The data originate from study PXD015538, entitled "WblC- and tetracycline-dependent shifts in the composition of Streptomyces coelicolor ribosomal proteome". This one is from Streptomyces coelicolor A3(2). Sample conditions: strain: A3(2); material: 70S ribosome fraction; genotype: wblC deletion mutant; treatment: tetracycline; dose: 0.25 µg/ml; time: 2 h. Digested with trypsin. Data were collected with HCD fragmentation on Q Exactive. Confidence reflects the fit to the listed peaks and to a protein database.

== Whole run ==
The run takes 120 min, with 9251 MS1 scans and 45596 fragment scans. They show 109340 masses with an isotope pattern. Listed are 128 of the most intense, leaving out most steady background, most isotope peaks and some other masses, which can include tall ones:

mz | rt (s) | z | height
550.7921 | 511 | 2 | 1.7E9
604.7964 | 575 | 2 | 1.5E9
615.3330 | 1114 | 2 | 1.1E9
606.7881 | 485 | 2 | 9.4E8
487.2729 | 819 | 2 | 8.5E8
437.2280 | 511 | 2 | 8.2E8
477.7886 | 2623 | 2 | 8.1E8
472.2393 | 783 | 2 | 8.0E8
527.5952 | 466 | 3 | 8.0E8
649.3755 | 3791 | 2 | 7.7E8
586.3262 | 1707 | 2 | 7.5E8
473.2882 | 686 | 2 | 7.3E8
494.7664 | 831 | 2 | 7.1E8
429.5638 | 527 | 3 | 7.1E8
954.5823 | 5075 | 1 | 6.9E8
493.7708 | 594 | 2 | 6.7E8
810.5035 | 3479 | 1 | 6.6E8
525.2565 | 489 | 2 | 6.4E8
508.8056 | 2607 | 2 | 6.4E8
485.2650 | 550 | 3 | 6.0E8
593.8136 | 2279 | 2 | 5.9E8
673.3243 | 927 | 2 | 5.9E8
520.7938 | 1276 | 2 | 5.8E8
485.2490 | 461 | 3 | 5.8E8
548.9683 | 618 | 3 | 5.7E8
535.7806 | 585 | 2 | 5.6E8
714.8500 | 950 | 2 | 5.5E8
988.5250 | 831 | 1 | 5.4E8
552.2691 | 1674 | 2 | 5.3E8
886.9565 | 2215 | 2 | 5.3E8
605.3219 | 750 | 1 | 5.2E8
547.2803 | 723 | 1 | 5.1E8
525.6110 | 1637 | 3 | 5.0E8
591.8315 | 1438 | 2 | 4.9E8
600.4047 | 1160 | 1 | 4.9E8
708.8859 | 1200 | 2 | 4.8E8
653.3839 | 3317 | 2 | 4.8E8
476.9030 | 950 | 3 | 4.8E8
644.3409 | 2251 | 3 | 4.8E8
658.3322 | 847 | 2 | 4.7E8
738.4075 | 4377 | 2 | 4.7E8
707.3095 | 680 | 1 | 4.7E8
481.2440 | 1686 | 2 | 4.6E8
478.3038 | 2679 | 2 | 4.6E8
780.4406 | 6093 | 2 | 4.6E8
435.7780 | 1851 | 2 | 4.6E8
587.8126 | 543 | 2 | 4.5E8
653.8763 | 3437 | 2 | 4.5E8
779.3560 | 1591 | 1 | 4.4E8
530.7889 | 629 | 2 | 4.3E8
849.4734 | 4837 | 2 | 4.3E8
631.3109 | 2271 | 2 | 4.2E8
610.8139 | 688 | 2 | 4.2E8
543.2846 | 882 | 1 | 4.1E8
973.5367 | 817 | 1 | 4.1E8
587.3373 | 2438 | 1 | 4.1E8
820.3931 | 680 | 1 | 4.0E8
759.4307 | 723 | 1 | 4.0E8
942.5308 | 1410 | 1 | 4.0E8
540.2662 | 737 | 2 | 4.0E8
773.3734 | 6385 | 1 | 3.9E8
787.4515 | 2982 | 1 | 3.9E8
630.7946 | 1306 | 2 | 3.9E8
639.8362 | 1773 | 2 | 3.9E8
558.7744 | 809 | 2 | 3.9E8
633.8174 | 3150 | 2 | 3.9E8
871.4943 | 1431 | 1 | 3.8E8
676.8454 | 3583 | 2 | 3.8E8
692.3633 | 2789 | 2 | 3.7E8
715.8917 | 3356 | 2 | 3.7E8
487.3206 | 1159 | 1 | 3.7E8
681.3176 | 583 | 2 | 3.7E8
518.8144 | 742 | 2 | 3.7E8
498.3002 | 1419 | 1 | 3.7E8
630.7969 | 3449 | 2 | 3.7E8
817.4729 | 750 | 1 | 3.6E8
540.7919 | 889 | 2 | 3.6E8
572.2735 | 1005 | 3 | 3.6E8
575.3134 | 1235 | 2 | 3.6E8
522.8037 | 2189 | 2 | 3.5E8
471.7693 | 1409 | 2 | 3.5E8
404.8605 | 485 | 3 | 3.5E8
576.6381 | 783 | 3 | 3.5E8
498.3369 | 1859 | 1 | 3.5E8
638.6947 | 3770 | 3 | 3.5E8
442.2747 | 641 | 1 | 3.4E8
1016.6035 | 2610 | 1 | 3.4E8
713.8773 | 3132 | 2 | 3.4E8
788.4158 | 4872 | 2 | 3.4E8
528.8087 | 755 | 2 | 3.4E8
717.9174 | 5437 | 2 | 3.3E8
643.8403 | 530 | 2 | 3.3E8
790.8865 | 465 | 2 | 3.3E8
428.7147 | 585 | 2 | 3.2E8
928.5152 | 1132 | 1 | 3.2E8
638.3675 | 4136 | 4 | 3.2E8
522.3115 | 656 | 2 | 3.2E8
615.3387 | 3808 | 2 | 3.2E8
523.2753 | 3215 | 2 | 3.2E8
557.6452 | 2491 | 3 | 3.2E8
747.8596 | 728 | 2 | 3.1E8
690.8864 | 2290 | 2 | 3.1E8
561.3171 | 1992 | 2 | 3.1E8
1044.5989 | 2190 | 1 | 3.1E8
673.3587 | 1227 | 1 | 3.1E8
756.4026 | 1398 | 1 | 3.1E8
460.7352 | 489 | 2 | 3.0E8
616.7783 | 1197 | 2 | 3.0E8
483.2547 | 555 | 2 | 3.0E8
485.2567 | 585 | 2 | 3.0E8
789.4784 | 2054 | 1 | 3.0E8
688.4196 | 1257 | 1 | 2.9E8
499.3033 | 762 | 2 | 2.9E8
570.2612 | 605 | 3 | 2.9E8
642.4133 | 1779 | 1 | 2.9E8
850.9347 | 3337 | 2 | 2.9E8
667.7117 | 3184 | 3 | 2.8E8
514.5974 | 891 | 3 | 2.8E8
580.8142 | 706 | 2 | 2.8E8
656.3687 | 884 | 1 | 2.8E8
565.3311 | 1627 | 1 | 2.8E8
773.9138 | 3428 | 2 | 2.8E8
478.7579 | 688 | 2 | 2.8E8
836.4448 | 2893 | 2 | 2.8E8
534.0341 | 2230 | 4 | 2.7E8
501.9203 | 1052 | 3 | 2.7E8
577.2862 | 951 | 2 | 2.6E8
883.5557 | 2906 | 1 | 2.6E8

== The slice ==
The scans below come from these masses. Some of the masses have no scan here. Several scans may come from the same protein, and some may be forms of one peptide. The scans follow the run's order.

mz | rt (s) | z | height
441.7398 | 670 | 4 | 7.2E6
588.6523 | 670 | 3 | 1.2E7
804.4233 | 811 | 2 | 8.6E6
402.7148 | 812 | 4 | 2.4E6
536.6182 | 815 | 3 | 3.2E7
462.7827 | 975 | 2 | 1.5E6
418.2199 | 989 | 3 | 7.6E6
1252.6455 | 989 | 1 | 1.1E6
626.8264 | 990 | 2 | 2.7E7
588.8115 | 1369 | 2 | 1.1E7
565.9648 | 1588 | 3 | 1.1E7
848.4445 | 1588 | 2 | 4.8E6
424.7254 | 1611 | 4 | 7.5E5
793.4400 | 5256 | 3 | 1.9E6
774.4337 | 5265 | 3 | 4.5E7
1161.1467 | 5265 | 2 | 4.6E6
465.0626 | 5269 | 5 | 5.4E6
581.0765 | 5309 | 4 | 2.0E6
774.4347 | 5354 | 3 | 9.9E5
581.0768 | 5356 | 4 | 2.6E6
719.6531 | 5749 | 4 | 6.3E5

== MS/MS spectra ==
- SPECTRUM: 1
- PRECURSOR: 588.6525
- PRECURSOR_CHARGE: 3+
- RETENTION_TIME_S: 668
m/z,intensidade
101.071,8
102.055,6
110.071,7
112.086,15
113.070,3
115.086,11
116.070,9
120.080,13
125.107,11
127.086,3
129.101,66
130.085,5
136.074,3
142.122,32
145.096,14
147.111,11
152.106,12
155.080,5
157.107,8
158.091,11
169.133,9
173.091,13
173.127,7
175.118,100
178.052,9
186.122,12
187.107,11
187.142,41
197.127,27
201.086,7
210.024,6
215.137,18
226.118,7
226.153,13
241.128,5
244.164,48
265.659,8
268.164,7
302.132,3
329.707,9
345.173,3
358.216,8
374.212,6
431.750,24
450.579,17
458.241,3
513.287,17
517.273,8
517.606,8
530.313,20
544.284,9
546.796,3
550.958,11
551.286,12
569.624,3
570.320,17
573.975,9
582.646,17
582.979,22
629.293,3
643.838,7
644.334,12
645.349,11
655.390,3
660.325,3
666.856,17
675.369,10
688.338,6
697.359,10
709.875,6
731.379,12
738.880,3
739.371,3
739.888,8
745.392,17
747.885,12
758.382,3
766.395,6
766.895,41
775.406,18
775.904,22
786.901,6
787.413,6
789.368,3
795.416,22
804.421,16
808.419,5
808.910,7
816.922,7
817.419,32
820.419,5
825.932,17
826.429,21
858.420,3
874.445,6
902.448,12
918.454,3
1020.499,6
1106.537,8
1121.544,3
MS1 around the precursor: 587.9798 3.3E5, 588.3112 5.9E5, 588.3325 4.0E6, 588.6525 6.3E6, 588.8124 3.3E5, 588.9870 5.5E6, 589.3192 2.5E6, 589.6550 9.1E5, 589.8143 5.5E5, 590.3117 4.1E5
Leading candidate: LTAETRTEFGKGAARR
Confidence: 99%
Assignments: 175.118 (y1 +R), 530.313 (y5), 265.659 (y5(2+)), 329.707 (y6(2+) +K), 358.216 (y7(2+) +G), 431.750 (y8(2+) +F), 546.796 (y10(2+) +TE), 675.369 (y12(2+) +TR), 739.888 (y13(2+) +E), 775.406 (y14(2+) +A), 517.273 (y14(3+)), 825.932 (y15(2+) +T), 550.958 (y15(3+)), 215.137 (b2 +LT), 902.448 (b8), 1106.537 (b10 +FG), 795.416 (b15(2+)), 157.107 (y1-H2O), 158.091 (y1-NH3), 513.287 (y5-NH3), 666.856 (y12-NH3(2+)), 731.379 (y13-NH3(2+)), 766.395 (y14-H2O(2+)), 766.895 (y14-NH3(2+)), 816.922 (y15-H2O(2+)), 817.419 (y15-NH3(2+)), 197.127 (b2-H2O), 268.164 (b3-H2O), 786.901 (b15-NH3(2+)), 187.142 (a2), 582.646 (precursor-H2O(3+)), 582.979 (precursor-NH3(3+)), 145.096 (int(TA-CO)), 155.080 (int(TA-H2O)), 173.091 (int(TA)), 186.122 (int(GK)), 201.086 (int(AE)), 302.132 (int(TAE)), 102.055 (E immonium), 112.086 (R-NH3 immonium), 120.080 (F immonium), 517.606 (y14(3+) 13C), 775.904 (y14(2+) 13C), 826.429 (y15(2+) 13C)

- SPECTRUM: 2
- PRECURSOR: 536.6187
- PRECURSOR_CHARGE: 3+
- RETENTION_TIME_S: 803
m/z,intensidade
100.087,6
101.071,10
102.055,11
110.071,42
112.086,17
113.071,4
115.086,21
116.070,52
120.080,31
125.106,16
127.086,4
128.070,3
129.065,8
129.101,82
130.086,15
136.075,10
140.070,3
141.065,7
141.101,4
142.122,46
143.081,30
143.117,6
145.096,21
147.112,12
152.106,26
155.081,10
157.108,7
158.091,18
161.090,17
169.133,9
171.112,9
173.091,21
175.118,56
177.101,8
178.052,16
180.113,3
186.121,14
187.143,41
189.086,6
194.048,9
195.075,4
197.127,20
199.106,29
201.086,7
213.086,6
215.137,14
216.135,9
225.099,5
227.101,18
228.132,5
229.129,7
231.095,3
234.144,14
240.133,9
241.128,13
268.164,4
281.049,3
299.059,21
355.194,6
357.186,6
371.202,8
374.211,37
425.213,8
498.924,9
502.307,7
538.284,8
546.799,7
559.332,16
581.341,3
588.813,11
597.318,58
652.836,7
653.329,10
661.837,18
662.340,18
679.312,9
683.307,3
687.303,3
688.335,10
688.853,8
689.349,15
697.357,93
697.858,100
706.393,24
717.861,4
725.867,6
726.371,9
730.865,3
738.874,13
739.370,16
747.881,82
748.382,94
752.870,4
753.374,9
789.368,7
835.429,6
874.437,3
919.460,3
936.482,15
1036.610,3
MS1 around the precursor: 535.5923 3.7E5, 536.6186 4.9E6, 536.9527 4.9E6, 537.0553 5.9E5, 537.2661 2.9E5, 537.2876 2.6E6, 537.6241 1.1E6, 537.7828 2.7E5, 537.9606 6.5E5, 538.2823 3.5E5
Compared with scan 1, this peptide measures about 156.10 Da lighter. Recurring here: scan 1's b2 and y1. Moved by the same mass, divided by the ion's charge: scan 1's y5 to 374.211 (y4 here), y12(2+) to 597.318 (y11(2+) here), y13(2+) to 661.837 (y12(2+) here), y14(2+) to 697.357 (y13(2+) here), y15(2+) to 747.881 (y14(2+) here).
Leading candidate: LTAETRTEFGKGAAR
Confidence: 99%
Assignments: 175.118 (y1 +R), 374.211 (y4 +GAA), 502.307 (y5 +K), 559.332 (y6 +G), 706.393 (y7 +F), 835.429 (y8 +E), 936.482 (y9 +T), 546.799 (y10(2+) +R), 597.318 (y11(2+) +T), 661.837 (y12(2+) +E), 697.357 (y13(2+) +A), 747.881 (y14(2+) +T), 498.924 (y14(3+)), 215.137 (b2 +LT), 157.108 (y1-H2O), 158.091 (y1-NH3), 229.129 (y2-NH3), 357.186 (y4-NH3), 919.460 (y9-NH3), 538.284 (y10-NH3(2+)), 652.836 (y12-H2O(2+)), 653.329 (y12-NH3(2+)), 738.874 (y14-H2O(2+)), 739.370 (y14-NH3(2+)), 197.127 (b2-H2O), 268.164 (b3-H2O), 187.143 (a2), 102.055 (E immonium), 112.086 (R-NH3 immonium), 120.080 (F immonium), 662.340 (y12(2+) 13C), 697.858 (y13(2+) 13C), 748.382 (y14(2+) 13C)

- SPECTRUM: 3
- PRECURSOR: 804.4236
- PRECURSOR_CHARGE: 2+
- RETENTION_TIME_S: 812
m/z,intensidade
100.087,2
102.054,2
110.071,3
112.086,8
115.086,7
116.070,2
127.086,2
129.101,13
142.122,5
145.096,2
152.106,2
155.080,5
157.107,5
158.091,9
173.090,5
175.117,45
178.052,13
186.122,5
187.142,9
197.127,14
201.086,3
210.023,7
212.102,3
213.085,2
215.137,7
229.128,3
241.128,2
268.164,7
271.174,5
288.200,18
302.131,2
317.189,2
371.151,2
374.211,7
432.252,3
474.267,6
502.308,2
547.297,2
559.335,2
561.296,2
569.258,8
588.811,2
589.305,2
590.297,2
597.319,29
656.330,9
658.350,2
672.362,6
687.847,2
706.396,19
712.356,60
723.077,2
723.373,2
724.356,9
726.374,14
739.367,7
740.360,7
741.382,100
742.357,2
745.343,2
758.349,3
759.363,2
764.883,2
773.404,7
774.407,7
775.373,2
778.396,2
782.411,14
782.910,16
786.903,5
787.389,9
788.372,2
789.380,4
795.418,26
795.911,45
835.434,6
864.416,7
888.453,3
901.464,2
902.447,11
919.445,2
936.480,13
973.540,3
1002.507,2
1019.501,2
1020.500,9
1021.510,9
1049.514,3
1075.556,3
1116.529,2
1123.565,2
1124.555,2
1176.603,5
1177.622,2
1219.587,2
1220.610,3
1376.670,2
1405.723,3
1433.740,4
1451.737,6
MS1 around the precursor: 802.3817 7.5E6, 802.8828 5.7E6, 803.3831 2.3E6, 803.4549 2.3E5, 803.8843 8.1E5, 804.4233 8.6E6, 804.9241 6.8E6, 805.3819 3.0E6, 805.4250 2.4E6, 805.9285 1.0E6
Same neutral mass as scan 2, in a different charge state and at about the same time. Shared peaks include that scan's y1, y4, y5, y6, y7, y8, y9 and y11(2+).
Leading candidate: LTAETRTEFGKGAAR
Confidence: 99%
Assignments: 175.117 (y1 +R), 317.189 (y3 +AA), 374.211 (y4 +G), 502.308 (y5 +K), 559.335 (y6 +G), 706.396 (y7 +F), 835.434 (y8 +E), 936.480 (y9 +T), 597.319 (y11(2+) +TR), 215.137 (b2 +LT), 672.362 (b6), 773.404 (b7 +T), 902.447 (b8 +E), 1049.514 (b9 +F), 1433.740 (b14), 157.107 (y1-H2O), 158.091 (y1-NH3), 229.128 (y2-NH3), 919.445 (y9-NH3), 1075.556 (y10-NH3), 1176.603 (y11-NH3), 588.811 (y11-NH3(2+)), 1376.670 (y13-NH3), 739.367 (y14-NH3(2+)), 197.127 (b2-H2O), 268.164 (b3-H2O), 187.142 (a2), 1405.723 (a14), 795.418 (precursor-H2O(2+)), 795.911 (precursor-NH3(2+)), 302.131 (int(TAE)), 102.054 (E immonium), 112.086 (R-NH3 immonium)

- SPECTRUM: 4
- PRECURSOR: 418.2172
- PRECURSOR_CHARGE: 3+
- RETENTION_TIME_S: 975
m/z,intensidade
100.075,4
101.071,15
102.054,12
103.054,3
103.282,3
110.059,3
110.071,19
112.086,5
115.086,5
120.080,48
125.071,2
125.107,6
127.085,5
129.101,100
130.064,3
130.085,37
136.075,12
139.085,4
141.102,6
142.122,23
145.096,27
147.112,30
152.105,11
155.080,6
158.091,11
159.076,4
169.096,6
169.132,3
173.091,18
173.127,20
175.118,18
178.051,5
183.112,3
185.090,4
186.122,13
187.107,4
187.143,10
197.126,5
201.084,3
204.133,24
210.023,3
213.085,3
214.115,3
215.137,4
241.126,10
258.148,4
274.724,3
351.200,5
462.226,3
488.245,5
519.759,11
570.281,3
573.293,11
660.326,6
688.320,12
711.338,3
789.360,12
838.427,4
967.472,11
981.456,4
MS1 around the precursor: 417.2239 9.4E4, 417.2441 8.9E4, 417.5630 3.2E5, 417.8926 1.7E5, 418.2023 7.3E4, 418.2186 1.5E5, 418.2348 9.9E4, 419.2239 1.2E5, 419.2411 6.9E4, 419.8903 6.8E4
Compared with scan 3, the neutral mass is about 355.20 Da lighter. Shared peaks include that scan's b2. Shifted by that mass: scan 3's y6 to 204.133 (y2 here), y7 to 351.200 (y3 here).
Leading candidate: LTAETRTEFGK
Confidence: 90%
Assignments: 147.112 (y1 +K), 204.133 (y2 +G), 351.200 (y3 +F), 838.427 (y7), 967.472 (y8 +E), 519.759 (y9(2+) +A), 570.281 (y10(2+) +T), 215.137 (b2 +LT), 129.101 (y1-H2O), 130.085 (y1-NH3), 186.122 (y2-H2O), 187.107 (y2-NH3), 462.226 (y4-H2O), 197.126 (b2-H2O), 187.143 (a2), 488.245 (int(ETRT)), 102.054 (E immonium), 112.086 (R-NH3 immonium), 120.080 (F immonium)

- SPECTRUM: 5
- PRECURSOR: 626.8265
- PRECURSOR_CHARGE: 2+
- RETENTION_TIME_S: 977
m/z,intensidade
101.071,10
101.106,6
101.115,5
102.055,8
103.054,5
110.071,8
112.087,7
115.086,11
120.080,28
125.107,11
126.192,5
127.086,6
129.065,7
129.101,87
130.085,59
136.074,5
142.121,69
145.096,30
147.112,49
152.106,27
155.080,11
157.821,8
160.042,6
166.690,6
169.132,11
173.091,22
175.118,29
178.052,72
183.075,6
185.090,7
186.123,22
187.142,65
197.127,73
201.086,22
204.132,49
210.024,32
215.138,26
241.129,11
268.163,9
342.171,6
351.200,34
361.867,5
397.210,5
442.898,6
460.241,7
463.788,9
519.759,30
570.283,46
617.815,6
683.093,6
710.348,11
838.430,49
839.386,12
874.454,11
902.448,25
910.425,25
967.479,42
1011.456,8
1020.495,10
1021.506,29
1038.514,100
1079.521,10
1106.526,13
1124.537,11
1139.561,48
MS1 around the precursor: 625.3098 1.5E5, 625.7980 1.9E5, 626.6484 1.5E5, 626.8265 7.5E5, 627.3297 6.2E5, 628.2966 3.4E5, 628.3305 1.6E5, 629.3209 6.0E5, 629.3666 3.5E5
The same neutral mass as scan 4, in a different charge state and at about the same time. Shared peaks include that scan's b2, y1, y2, y3, y7, y8, y9(2+) and y10(2+).
Leading candidate: LTAETRTEFGK
Confidence: 99%
Assignments: 147.112 (y1 +K), 204.132 (y2 +G), 351.200 (y3 +F), 838.430 (y7), 967.479 (y8 +E), 1038.514 (y9 +A), 519.759 (y9(2+)), 1139.561 (y10 +T), 570.283 (y10(2+)), 215.138 (b2 +LT), 902.448 (b8), 1106.526 (b10 +FG), 129.101 (y1-H2O), 130.085 (y1-NH3), 186.123 (y2-H2O), 1020.495 (y9-H2O), 197.127 (b2-H2O), 268.163 (b3-H2O), 397.210 (b4-H2O), 187.142 (a2), 874.454 (a8), 617.815 (precursor-H2O(2+)), 145.096 (int(TA-CO)), 155.080 (int(TA-H2O)), 173.091 (int(TA)), 183.075 (int(AE-H2O)), 201.086 (int(AE)), 101.106 (K immonium), 102.055 (E immonium), 112.087 (R-NH3 immonium), 120.080 (F immonium)

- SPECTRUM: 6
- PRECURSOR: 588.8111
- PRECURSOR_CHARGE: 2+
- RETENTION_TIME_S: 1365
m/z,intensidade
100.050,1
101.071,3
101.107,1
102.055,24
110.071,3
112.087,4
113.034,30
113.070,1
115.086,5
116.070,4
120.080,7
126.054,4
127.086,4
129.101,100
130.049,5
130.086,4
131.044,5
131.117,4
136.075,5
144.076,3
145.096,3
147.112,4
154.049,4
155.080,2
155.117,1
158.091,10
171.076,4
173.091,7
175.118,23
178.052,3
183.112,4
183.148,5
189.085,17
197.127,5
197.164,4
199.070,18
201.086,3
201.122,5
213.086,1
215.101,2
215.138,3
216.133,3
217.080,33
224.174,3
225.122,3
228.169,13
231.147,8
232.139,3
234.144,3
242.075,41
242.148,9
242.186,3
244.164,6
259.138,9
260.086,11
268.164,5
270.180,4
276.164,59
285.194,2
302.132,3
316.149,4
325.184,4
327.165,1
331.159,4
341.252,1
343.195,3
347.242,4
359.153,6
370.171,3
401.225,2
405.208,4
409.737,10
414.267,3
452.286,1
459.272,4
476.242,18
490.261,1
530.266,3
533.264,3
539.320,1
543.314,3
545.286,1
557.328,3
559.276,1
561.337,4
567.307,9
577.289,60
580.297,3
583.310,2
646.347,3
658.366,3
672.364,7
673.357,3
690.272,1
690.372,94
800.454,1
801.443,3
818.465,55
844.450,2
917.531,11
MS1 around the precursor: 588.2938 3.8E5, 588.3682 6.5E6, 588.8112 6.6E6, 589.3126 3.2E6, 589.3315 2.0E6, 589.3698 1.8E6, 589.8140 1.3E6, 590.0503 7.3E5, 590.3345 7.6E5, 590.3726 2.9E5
Leading candidate: (+43.01)-SEVKLTAETR
Confidence: 90%
Assignments: 175.118 (y1 +R), 276.164 (y2 +T), 405.208 (y3 +E), 476.242 (y4 +A), 577.289 (y5 +T), 690.372 (y6 +L), 818.465 (y7 +K), 409.737 (y7(2+)), 917.531 (y8 +V), 459.272 (y8(2+)), 131.044 (b1 +(+43.01)-S), 260.086 (b2 +E), 359.153 (b3 +V), 158.091 (y1-NH3), 259.138 (y2-NH3), 559.276 (y5-H2O), 672.364 (y6-H2O), 800.454 (y7-H2O), 801.443 (y7-NH3), 401.225 (y7-NH3(2+)), 242.075 (b2-H2O), 583.310 (b5-NH3), 331.159 (a3), 580.297 (precursor-NH3(2+)), 145.096 (int(TA-CO)), 155.080 (int(TA-H2O)), 173.091 (int(TA)), 197.127 (int(LT-H2O)), 201.086 (int(AE)), 215.138 (int(LT)), 228.169 (int(VK)), 242.186 (int(KL)), 302.132 (int(TAE)), 341.252 (int(VKL)), 414.267 (int(KLTA)), 101.107 (K immonium), 102.055 (E immonium), 112.087 (R-NH3 immonium)

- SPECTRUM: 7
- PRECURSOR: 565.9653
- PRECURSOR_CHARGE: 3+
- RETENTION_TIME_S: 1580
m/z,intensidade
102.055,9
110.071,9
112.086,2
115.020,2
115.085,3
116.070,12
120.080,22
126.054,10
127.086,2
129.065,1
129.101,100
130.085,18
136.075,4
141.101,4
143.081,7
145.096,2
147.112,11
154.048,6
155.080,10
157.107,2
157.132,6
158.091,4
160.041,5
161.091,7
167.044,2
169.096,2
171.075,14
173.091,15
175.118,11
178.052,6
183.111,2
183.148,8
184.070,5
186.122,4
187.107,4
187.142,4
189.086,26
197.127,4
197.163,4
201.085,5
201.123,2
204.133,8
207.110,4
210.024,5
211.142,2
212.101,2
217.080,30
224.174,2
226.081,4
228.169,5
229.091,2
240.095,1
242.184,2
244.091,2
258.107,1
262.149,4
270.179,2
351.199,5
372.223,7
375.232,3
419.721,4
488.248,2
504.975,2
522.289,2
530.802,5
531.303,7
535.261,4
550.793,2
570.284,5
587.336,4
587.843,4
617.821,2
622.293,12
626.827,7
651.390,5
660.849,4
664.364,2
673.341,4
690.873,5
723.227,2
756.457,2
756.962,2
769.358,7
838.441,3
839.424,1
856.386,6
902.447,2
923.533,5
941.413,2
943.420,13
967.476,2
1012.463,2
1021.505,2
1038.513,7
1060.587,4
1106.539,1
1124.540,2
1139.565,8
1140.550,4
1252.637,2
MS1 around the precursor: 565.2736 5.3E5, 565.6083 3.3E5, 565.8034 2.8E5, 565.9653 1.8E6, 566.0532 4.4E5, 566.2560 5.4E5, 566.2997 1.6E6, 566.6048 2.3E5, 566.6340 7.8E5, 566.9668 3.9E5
Compared with scan 5, the neutral mass is about 443.24 Da heavier. Recurring here: that scan's y1, y2, y3, y7, y8, y9, y10 and y10(2+).
Leading candidate: SEVKLTAETRTEFGK
Confidence: 99%
Assignments: 147.112 (y1 +K), 204.133 (y2 +G), 351.199 (y3 +F), 838.441 (y7), 419.721 (y7(2+)), 967.476 (y8 +E), 1038.513 (y9 +A), 1139.565 (y10 +T), 570.284 (y10(2+)), 1252.637 (y11 +L), 626.827 (y11(2+)), 690.873 (y12(2+) +K), 217.080 (b2 +SE), 673.341 (b12(2+)), 129.101 (y1-H2O), 130.085 (y1-NH3), 186.122 (y2-H2O), 187.107 (y2-NH3), 617.821 (y11-H2O(2+)), 189.086 (a2), 102.055 (E immonium), 112.086 (R-NH3 immonium), 120.080 (F immonium)
Further peaks fit a co-eluting peptide: STSSFSC(+57.02)LSR [z=2] - 175.118 (y1), 262.149 (y2), 375.232 (y3), 535.261 (y4), 622.293 (y5), 769.358 (y6), 856.386 (y7), 943.420 (y8)

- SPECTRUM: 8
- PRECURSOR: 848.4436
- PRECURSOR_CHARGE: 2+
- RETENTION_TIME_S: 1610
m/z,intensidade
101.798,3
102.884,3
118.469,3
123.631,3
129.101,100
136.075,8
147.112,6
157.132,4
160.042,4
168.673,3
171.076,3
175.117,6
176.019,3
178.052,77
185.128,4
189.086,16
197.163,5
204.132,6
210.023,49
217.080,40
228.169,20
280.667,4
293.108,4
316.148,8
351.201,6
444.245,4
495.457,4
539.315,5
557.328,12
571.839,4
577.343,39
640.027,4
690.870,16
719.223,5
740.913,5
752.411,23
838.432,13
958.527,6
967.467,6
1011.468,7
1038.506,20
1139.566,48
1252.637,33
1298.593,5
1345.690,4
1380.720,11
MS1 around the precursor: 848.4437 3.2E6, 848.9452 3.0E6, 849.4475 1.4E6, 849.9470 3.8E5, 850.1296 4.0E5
Same neutral mass as scan 7, in a different charge state and at about the same time. Shared peaks include that scan's y2, y3, y7, y8, y9, y10, y11 and y12(2+).
Leading candidate: SEVKLTAETRTEFGK
Confidence: 99%
Assignments: 147.112 (y1 +K), 204.132 (y2 +G), 351.201 (y3 +F), 838.432 (y7), 967.467 (y8 +E), 1038.506 (y9 +A), 1139.566 (y10 +T), 1252.637 (y11 +L), 1380.720 (y12 +K), 690.870 (y12(2+)), 217.080 (b2 +SE), 316.148 (b3 +V), 444.245 (b4 +K), 557.328 (b5 +L), 1345.690 (b12), 129.101 (y1-H2O), 539.315 (b5-H2O), 189.086 (a2)

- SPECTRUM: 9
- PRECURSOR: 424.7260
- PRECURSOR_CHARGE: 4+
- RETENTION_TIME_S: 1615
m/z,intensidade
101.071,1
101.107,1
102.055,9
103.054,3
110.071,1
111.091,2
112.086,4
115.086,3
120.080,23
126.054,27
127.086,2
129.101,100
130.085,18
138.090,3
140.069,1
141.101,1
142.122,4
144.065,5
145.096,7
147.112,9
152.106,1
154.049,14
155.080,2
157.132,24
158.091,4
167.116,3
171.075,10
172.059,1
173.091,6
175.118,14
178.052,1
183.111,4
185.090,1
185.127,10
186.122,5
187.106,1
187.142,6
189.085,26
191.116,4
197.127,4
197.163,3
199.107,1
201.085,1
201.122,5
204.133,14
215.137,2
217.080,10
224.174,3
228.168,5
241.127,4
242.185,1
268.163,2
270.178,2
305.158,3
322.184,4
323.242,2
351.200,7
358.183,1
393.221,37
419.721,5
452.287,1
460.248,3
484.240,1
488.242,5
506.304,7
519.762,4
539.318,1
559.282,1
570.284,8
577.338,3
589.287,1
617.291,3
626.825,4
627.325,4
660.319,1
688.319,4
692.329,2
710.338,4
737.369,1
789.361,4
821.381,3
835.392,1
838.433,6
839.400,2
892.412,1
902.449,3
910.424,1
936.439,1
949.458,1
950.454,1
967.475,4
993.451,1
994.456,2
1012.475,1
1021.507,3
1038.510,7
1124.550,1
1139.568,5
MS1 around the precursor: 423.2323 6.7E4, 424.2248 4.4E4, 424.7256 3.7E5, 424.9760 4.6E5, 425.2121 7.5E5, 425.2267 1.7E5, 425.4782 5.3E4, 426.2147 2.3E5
The same neutral mass as scan 7, at another charge. The peaks in common include scan 7's y3, y7, y7(2+), y8, y9, y10, y10(2+) and y11(2+).
Leading candidate: SEVKLTAETRTEFGK
Confidence: 99%
Assignments: 147.112 (y1 +K), 204.133 (y2 +G), 351.200 (y3 +F), 838.433 (y7), 419.721 (y7(2+)), 967.475 (y8 +E), 484.240 (y8(2+)), 1038.510 (y9 +A), 519.762 (y9(2+)), 1139.568 (y10 +T), 570.284 (y10(2+)), 626.825 (y11(2+) +L), 217.080 (b2 +SE), 129.101 (y1-H2O), 130.085 (y1-NH3), 186.122 (y2-H2O), 187.106 (y2-NH3), 949.458 (y8-H2O), 950.454 (y8-NH3), 539.318 (b5-H2O), 189.085 (a2), 488.242 (int(ETRT)), 101.107 (K immonium), 102.055 (E immonium), 112.086 (R-NH3 immonium), 120.080 (F immonium), 627.325 (y11(2+) 13C)

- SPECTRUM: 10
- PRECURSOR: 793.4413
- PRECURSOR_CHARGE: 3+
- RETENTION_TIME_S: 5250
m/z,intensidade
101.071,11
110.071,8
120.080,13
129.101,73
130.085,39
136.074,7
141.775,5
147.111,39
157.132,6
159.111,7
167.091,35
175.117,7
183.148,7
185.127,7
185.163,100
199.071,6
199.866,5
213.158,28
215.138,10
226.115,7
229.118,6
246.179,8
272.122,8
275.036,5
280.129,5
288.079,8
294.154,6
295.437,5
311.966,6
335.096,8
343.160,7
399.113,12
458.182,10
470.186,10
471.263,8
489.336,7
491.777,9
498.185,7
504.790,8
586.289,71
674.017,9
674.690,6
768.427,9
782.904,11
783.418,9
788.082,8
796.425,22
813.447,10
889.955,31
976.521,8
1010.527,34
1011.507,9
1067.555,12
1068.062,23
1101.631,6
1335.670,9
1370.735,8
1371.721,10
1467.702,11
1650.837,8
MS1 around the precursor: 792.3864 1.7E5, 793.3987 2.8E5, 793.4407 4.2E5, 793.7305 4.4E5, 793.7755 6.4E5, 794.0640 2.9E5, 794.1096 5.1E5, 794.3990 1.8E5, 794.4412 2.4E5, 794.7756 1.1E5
Leading candidate: SVQRDPIKGFLEH(+57.02)VDLQLVK
Confidence: 40%
Assignments: 147.111 (y1 +K), 246.179 (y2 +V), 504.790 (y8(2+)), 471.263 (b4), 586.289 (b5 +D), 796.425 (b7 +PI), 1370.735 (b12), 782.904 (b13(2+) +H(+57.02)), 889.955 (b15(2+) +VD), 1010.527 (b17(2+) +LQ), 129.101 (y1-H2O), 130.085 (y1-NH3), 159.111 (a2), 768.427 (a7), 101.071 (Q immonium), 110.071 (H immonium), 120.080 (F immonium)

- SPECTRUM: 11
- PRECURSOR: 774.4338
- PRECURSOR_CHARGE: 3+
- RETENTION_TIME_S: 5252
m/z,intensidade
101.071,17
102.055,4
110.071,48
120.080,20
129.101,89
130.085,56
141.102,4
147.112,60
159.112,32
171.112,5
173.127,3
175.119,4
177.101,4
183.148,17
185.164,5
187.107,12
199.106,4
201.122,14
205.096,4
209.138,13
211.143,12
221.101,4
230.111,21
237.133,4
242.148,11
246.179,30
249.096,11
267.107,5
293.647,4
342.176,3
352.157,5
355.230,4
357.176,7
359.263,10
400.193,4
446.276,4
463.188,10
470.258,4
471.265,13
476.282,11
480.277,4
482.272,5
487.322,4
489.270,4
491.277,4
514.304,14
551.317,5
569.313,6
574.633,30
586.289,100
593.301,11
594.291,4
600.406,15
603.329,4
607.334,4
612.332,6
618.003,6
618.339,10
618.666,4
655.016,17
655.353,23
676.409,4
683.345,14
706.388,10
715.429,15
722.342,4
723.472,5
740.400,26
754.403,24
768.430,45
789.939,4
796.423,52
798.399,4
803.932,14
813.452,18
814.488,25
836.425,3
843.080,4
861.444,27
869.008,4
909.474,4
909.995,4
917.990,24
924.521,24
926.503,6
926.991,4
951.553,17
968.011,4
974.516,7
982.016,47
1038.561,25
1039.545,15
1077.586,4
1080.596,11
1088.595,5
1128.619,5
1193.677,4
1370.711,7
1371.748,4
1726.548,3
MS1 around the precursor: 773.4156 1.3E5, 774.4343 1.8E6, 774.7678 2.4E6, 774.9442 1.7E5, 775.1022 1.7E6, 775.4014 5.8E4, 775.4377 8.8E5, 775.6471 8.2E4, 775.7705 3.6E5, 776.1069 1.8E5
Leading candidate: SVQRDPIKGFLEHVDLQLVK
Confidence: 99%
Assignments: 147.112 (y1 +K), 246.179 (y2 +V), 359.263 (y3 +L), 487.322 (y4 +Q), 600.406 (y5 +L), 715.429 (y6 +D), 814.488 (y7 +V), 951.553 (y8 +H), 476.282 (y8(2+)), 1080.596 (y9 +E), 1193.677 (y10 +L), 187.107 (b2 +SV), 471.265 (b4 +QR), 586.289 (b5 +D), 293.647 (b5(2+)), 683.345 (b6 +P), 342.176 (b6(2+)), 796.423 (b7 +I), 924.521 (b8 +K), 491.277 (b9(2+) +G), 1128.619 (b10 +F), 754.403 (b13(2+) +LEH), 803.932 (b14(2+) +V), 861.444 (b15(2+) +D), 917.990 (b16(2+) +L), 982.016 (b17(2+) +Q), 1038.561 (b18(2+) +L), 129.101 (y1-H2O), 130.085 (y1-NH3), 482.272 (b9-H2O(2+)), 909.474 (b16-NH3(2+)), 159.112 (a2), 768.430 (precursor-H2O(3+)), 177.101 (int(GF-CO)), 183.148 (int(PI-CO)), 205.096 (int(GF)), 209.138 (int(HV-CO)), 211.143 (int(PI)), 237.133 (int(HV)), 242.148 (int(LQ)), 249.096 (int(EH-H2O)), 267.107 (int(EH)), 352.157 (int(HVD)), 355.230 (int(LQL)), 357.176 (int(DLQ)), 400.193 (int(QRD)), 446.276 (int(IKGF)), 470.258 (int(DLQL)), 101.071 (Q immonium), 102.055 (E immonium), 110.071 (H immonium), 120.080 (F immonium)

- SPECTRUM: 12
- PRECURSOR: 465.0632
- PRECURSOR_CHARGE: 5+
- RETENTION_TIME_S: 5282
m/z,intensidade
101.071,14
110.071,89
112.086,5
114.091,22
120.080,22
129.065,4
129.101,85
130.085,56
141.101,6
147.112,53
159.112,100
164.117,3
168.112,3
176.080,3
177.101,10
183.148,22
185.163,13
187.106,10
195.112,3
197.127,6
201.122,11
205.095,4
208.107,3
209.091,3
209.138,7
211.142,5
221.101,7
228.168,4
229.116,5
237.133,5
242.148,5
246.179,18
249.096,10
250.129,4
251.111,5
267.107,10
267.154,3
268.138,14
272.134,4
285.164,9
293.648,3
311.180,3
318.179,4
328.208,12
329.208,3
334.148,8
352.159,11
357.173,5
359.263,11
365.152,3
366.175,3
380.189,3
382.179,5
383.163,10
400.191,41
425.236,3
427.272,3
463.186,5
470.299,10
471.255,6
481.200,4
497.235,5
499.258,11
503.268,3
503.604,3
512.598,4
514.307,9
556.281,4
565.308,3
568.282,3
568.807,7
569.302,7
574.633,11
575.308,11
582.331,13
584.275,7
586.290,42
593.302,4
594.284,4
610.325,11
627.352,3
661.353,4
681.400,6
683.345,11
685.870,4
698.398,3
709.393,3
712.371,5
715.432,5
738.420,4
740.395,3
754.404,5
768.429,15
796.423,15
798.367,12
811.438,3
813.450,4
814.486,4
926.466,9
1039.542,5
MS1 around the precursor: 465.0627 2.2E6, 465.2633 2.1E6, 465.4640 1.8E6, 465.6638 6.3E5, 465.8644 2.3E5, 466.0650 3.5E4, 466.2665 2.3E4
Same neutral mass as scan 11, in a different charge state and at about the same time. The peaks in common include that scan's b5(2+), b6, b7, b13(2+), y1, y2, y3 and y6.
Leading candidate: SVQRDPIKGFLEHVDLQLVK
Confidence: 99%
Assignments: 147.112 (y1 +K), 246.179 (y2 +V), 359.263 (y3 +L), 715.432 (y6 +DLQ), 187.106 (b2 +SV), 586.290 (b5 +QRD), 293.648 (b5(2+)), 683.345 (b6 +P), 796.423 (b7 +I), 685.870 (b12(2+)), 754.404 (b13(2+) +H), 503.268 (b13(3+)), 574.633 (b15(3+) +VD), 129.101 (y1-H2O), 130.085 (y1-NH3), 228.168 (y2-H2O), 470.299 (y4-NH3), 698.398 (y6-NH3), 568.282 (b5-H2O), 159.112 (a2), 768.429 (a7), 177.101 (int(GF-CO)), 183.148 (int(PI-CO)), 201.122 (int(DL-CO)), 205.095 (int(GF)), 209.138 (int(HV-CO)), 211.142 (int(PI)), 229.116 (int(DL)), 237.133 (int(HV)), 242.148 (int(LQ)), 249.096 (int(EH-H2O)), 267.107 (int(EH)), 272.134 (int(RD)), 285.164 (int(QR)), 318.179 (int(GFL)), 352.159 (int(HVD)), 357.173 (int(DLQ)), 366.175 (int(EHV)), 380.189 (int(LEH)), 400.191 (int(QRD)), 481.200 (int(EHVD)), 499.258 (int(VQRD)), 101.071 (Q immonium), 110.071 (H immonium), 112.086 (R-NH3 immonium), 120.080 (F immonium), 503.604 (b13(3+) 13C)

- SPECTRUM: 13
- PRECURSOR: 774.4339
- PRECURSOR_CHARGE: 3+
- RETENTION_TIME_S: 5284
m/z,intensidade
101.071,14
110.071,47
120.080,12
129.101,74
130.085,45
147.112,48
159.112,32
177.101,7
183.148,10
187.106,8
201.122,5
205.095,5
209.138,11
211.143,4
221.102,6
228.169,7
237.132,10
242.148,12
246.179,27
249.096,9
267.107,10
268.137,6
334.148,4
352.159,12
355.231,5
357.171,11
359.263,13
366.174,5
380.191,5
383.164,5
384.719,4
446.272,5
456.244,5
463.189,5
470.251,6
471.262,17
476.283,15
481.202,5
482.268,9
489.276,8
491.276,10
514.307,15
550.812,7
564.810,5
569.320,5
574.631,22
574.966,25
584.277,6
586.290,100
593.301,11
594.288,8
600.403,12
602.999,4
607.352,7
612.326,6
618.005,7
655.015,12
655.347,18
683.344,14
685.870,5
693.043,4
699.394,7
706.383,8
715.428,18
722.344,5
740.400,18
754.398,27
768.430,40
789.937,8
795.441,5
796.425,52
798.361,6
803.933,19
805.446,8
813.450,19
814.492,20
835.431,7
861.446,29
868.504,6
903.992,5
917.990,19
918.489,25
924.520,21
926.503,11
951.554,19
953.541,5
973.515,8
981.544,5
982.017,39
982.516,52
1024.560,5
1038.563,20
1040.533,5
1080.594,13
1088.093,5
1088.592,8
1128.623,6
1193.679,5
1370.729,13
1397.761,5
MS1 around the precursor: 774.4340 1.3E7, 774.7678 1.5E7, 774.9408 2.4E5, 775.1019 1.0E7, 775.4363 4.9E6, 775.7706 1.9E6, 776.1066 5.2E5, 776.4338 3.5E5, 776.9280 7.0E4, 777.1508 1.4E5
The same neutral mass as scan 12, at another charge and at about the same time. The peaks in common include scan 12's b6, b7, b12(2+), b13(2+), y1, y2, y3 and y6.
Leading candidate: SVQRDPIKGFLEHVDLQLVK
Confidence: 99%
Assignments: 147.112 (y1 +K), 246.179 (y2 +V), 359.263 (y3 +L), 600.403 (y5 +LQ), 715.428 (y6 +D), 814.492 (y7 +V), 951.554 (y8 +H), 476.283 (y8(2+)), 1080.594 (y9 +E), 1193.679 (y10 +L), 1397.761 (y12 +GF), 699.394 (y12(2+)), 868.504 (y15(2+) +PIK), 187.106 (b2 +SV), 471.262 (b4 +QR), 586.290 (b5 +D), 683.344 (b6 +P), 796.425 (b7 +I), 924.520 (b8 +K), 981.544 (b9 +G), 491.276 (b9(2+)), 564.810 (b10(2+) +F), 1370.729 (b12 +LE), 685.870 (b12(2+)), 754.398 (b13(2+) +H), 803.933 (b14(2+) +V), 861.446 (b15(2+) +D), 917.990 (b16(2+) +L), 982.017 (b17(2+) +Q), 1038.563 (b18(2+) +L), 1088.093 (b19(2+) +V), 129.101 (y1-H2O), 130.085 (y1-NH3), 228.169 (y2-H2O), 482.268 (b9-H2O(2+)), 973.515 (b17-NH3(2+)), 159.112 (a2), 655.347 (a6), 953.541 (a9), 768.430 (precursor-H2O(3+)), 177.101 (int(GF-CO)), 183.148 (int(PI-CO)), 205.095 (int(GF)), 209.138 (int(HV-CO)), 211.143 (int(PI)), 237.132 (int(HV)), 242.148 (int(LQ)), 249.096 (int(EH-H2O)), 267.107 (int(EH)), 352.159 (int(HVD)), 355.231 (int(LQL)), 357.171 (int(DLQ)), 366.174 (int(EHV)), 380.191 (int(LEH)), 446.272 (int(IKGF)), 456.244 (int(VDLQ)), 481.202 (int(EHVD)), 101.071 (Q immonium), 110.071 (H immonium), 120.080 (F immonium), 918.489 (b16(2+) 13C), 982.516 (b17(2+) 13C), 1088.592 (b19(2+) 13C)

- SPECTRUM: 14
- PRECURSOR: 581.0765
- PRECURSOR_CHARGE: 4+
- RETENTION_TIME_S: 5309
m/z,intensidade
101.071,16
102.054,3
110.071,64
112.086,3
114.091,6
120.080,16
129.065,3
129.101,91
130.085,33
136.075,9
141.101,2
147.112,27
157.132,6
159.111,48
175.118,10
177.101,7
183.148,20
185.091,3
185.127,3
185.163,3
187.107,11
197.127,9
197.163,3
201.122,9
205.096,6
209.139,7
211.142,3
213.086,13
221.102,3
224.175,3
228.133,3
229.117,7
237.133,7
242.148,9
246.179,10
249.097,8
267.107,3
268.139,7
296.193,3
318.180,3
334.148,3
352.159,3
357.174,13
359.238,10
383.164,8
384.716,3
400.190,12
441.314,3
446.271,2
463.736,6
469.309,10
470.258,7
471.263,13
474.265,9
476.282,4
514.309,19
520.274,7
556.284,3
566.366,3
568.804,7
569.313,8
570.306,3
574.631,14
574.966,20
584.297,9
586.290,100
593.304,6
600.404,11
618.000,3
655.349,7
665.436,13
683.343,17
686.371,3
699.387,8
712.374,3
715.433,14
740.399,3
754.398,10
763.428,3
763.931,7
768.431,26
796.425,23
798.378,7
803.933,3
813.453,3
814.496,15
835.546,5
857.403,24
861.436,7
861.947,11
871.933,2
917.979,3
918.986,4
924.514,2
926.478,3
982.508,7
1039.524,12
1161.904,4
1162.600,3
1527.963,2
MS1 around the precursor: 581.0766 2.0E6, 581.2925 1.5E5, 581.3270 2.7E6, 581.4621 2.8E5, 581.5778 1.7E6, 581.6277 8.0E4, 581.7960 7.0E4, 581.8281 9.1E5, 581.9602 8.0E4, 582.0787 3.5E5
The same neutral mass as scan 11, in a different charge state. Shared peaks include that scan's b15(2+), b16(2+), y1, y2, y5, y6, y7 and y8(2+).
Leading candidate: SVQRDPIKGFLEHVDLQLVK
Confidence: 99%
Assignments: 147.112 (y1 +K), 246.179 (y2 +V), 600.404 (y5 +LQL), 715.433 (y6 +D), 814.496 (y7 +V), 476.282 (y8(2+) +H), 699.387 (y12(2+)), 763.428 (y13(2+) +K), 187.107 (b2 +SV), 471.263 (b4 +QR), 586.290 (b5 +D), 683.343 (b6 +P), 796.425 (b7 +I), 924.514 (b8 +K), 754.398 (b13(2+)), 803.933 (b14(2+) +V), 861.436 (b15(2+) +D), 574.631 (b15(3+)), 917.979 (b16(2+) +L), 129.101 (y1-H2O), 130.085 (y1-NH3), 469.309 (y4-H2O), 159.111 (a2), 655.349 (a6), 768.431 (a7), 177.101 (int(GF-CO)), 183.148 (int(PI-CO)), 185.091 (int(DP-CO)), 201.122 (int(DL-CO)), 205.096 (int(GF)), 209.139 (int(HV-CO)), 211.142 (int(PI)), 213.086 (int(DP)), 228.133 (int(VQ)), 229.117 (int(DL)), 237.133 (int(HV)), 242.148 (int(LQ)), 249.097 (int(EH-H2O)), 267.107 (int(EH)), 318.180 (int(GFL)), 352.159 (int(HVD)), 357.174 (int(DLQ)), 400.190 (int(QRD)), 446.271 (int(IKGF)), 470.258 (int(DLQL)), 101.071 (Q immonium), 102.054 (E immonium), 110.071 (H immonium), 112.086 (R-NH3 immonium), 120.080 (F immonium), 574.966 (b15(3+) 13C)

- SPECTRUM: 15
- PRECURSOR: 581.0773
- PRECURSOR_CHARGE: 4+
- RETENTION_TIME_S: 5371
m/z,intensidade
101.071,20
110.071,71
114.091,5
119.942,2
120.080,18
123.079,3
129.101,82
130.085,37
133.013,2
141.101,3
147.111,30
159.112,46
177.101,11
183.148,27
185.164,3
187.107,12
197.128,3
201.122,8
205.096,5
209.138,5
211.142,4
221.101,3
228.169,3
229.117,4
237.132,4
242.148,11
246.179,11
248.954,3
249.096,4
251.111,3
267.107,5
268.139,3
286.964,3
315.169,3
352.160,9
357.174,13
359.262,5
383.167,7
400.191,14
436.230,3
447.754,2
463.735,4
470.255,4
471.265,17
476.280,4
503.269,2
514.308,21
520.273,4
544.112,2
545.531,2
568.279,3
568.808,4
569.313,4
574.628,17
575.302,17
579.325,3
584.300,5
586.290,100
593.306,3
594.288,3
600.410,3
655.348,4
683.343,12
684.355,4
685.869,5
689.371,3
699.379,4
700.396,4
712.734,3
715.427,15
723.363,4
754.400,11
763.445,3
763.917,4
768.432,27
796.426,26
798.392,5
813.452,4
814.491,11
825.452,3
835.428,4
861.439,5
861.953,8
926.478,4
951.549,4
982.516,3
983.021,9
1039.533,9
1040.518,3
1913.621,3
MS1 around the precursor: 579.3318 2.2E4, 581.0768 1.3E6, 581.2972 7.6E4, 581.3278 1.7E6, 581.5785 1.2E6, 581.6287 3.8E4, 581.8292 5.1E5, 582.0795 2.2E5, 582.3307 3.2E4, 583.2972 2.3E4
The same neutral mass as scan 13, in a different charge state. Recurring here: that scan's y2, y3, y5, y6, y7, y8, y8(2+) and y12(2+).
Leading candidate: SVQRDPIKGFLEHVDLQLVK
Confidence: 99%
Assignments: 147.111 (y1 +K), 246.179 (y2 +V), 359.262 (y3 +L), 600.410 (y5 +LQ), 715.427 (y6 +D), 814.491 (y7 +V), 951.549 (y8 +H), 476.280 (y8(2+)), 699.379 (y12(2+)), 763.445 (y13(2+) +K), 187.107 (b2 +SV), 315.169 (b3 +Q), 471.265 (b4 +R), 586.290 (b5 +D), 683.343 (b6 +P), 796.426 (b7 +I), 685.869 (b12(2+)), 754.400 (b13(2+) +H), 503.269 (b13(3+)), 861.439 (b15(2+) +VD), 574.628 (b15(3+)), 129.101 (y1-H2O), 130.085 (y1-NH3), 228.169 (y2-H2O), 568.279 (b5-H2O), 159.112 (a2), 655.348 (a6), 768.432 (a7), 177.101 (int(GF-CO)), 183.148 (int(PI-CO)), 201.122 (int(DL-CO)), 205.096 (int(GF)), 209.138 (int(HV-CO)), 211.142 (int(PI)), 229.117 (int(DL)), 237.132 (int(HV)), 242.148 (int(LQ)), 249.096 (int(EH-H2O)), 267.107 (int(EH)), 352.160 (int(HVD)), 357.174 (int(DLQ)), 400.191 (int(QRD)), 470.255 (int(DLQL)), 101.071 (Q immonium), 110.071 (H immonium), 120.080 (F immonium)

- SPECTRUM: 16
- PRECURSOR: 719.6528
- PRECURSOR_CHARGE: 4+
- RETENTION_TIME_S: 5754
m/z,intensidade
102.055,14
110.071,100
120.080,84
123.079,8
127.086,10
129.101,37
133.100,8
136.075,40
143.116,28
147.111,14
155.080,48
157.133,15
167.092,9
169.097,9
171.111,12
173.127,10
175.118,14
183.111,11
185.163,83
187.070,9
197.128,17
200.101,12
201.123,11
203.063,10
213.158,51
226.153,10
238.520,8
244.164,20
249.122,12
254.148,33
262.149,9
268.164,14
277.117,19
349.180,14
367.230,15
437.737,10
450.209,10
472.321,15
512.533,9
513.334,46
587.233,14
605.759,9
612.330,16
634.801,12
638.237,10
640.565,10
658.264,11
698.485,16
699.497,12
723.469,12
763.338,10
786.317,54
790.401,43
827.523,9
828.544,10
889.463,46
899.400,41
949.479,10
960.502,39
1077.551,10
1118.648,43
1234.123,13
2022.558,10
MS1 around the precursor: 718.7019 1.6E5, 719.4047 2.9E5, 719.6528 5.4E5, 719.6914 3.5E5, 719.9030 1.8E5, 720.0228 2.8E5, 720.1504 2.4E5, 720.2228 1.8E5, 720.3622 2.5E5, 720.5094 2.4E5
Leading candidate: VPGVLYGHGSDPLHLTLPGHELLLALR via the M+1 peak
Confidence: 90%
Assignments: 175.118 (y1 +R), 472.321 (y4 +LAL), 698.485 (y6 +LL), 827.523 (y7 +E), 1118.648 (y10 +PGH), 197.128 (b2 +VP), 254.148 (b3 +G), 949.479 (b10-H2O), 226.153 (a3), 268.164 (int(LPG)), 367.230 (int(PGVL)), 102.055 (E immonium), 110.071 (H immonium), 136.075 (Y immonium)

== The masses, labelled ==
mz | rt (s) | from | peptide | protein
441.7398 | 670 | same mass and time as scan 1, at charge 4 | LTAETRTEFGKGAARR | rplY
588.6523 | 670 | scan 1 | LTAETRTEFGKGAARR | rplY
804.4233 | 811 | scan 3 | LTAETRTEFGKGAAR | rplY
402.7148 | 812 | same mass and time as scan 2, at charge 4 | LTAETRTEFGKGAAR | rplY
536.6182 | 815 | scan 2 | LTAETRTEFGKGAAR | rplY
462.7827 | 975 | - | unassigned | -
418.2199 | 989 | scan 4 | LTAETRTEFGK | rplY
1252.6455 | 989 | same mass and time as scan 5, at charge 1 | LTAETRTEFGK | rplY
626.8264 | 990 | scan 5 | LTAETRTEFGK | rplY
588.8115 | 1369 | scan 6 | (+43.01)-SEVKLTAETR | rplY
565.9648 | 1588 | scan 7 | SEVKLTAETRTEFGK | rplY
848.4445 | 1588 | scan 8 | SEVKLTAETRTEFGK | rplY
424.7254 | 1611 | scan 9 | SEVKLTAETRTEFGK | rplY
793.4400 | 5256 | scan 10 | SVQRDPIKGFLEH(+57.02)VDLQLVK (only a guess) | rplY, if the peptide is right
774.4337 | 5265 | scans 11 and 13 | SVQRDPIKGFLEHVDLQLVK | rplY
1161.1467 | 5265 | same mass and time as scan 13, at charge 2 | SVQRDPIKGFLEHVDLQLVK | rplY
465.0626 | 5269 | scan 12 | SVQRDPIKGFLEHVDLQLVK | rplY
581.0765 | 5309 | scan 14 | SVQRDPIKGFLEHVDLQLVK | rplY
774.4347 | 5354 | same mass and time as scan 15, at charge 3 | SVQRDPIKGFLEHVDLQLVK | rplY
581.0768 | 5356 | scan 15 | SVQRDPIKGFLEHVDLQLVK | rplY
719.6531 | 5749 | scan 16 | VPGVLYGHGSDPLHLTLPGHELLLALR via the M+1 peak | rplY

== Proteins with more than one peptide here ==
- Scans 1, 2, 3, 4, 5, 6, 7, 8, 9, 11, 12, 13, 14, 15 and 16: 7 peptides of Large ribosomal subunit protein bL25 (rplY, Q9K3T9). These scans cover residues 2-21, 28-54 and 76-95 of its 198 residues. Scan 10 may belong here too.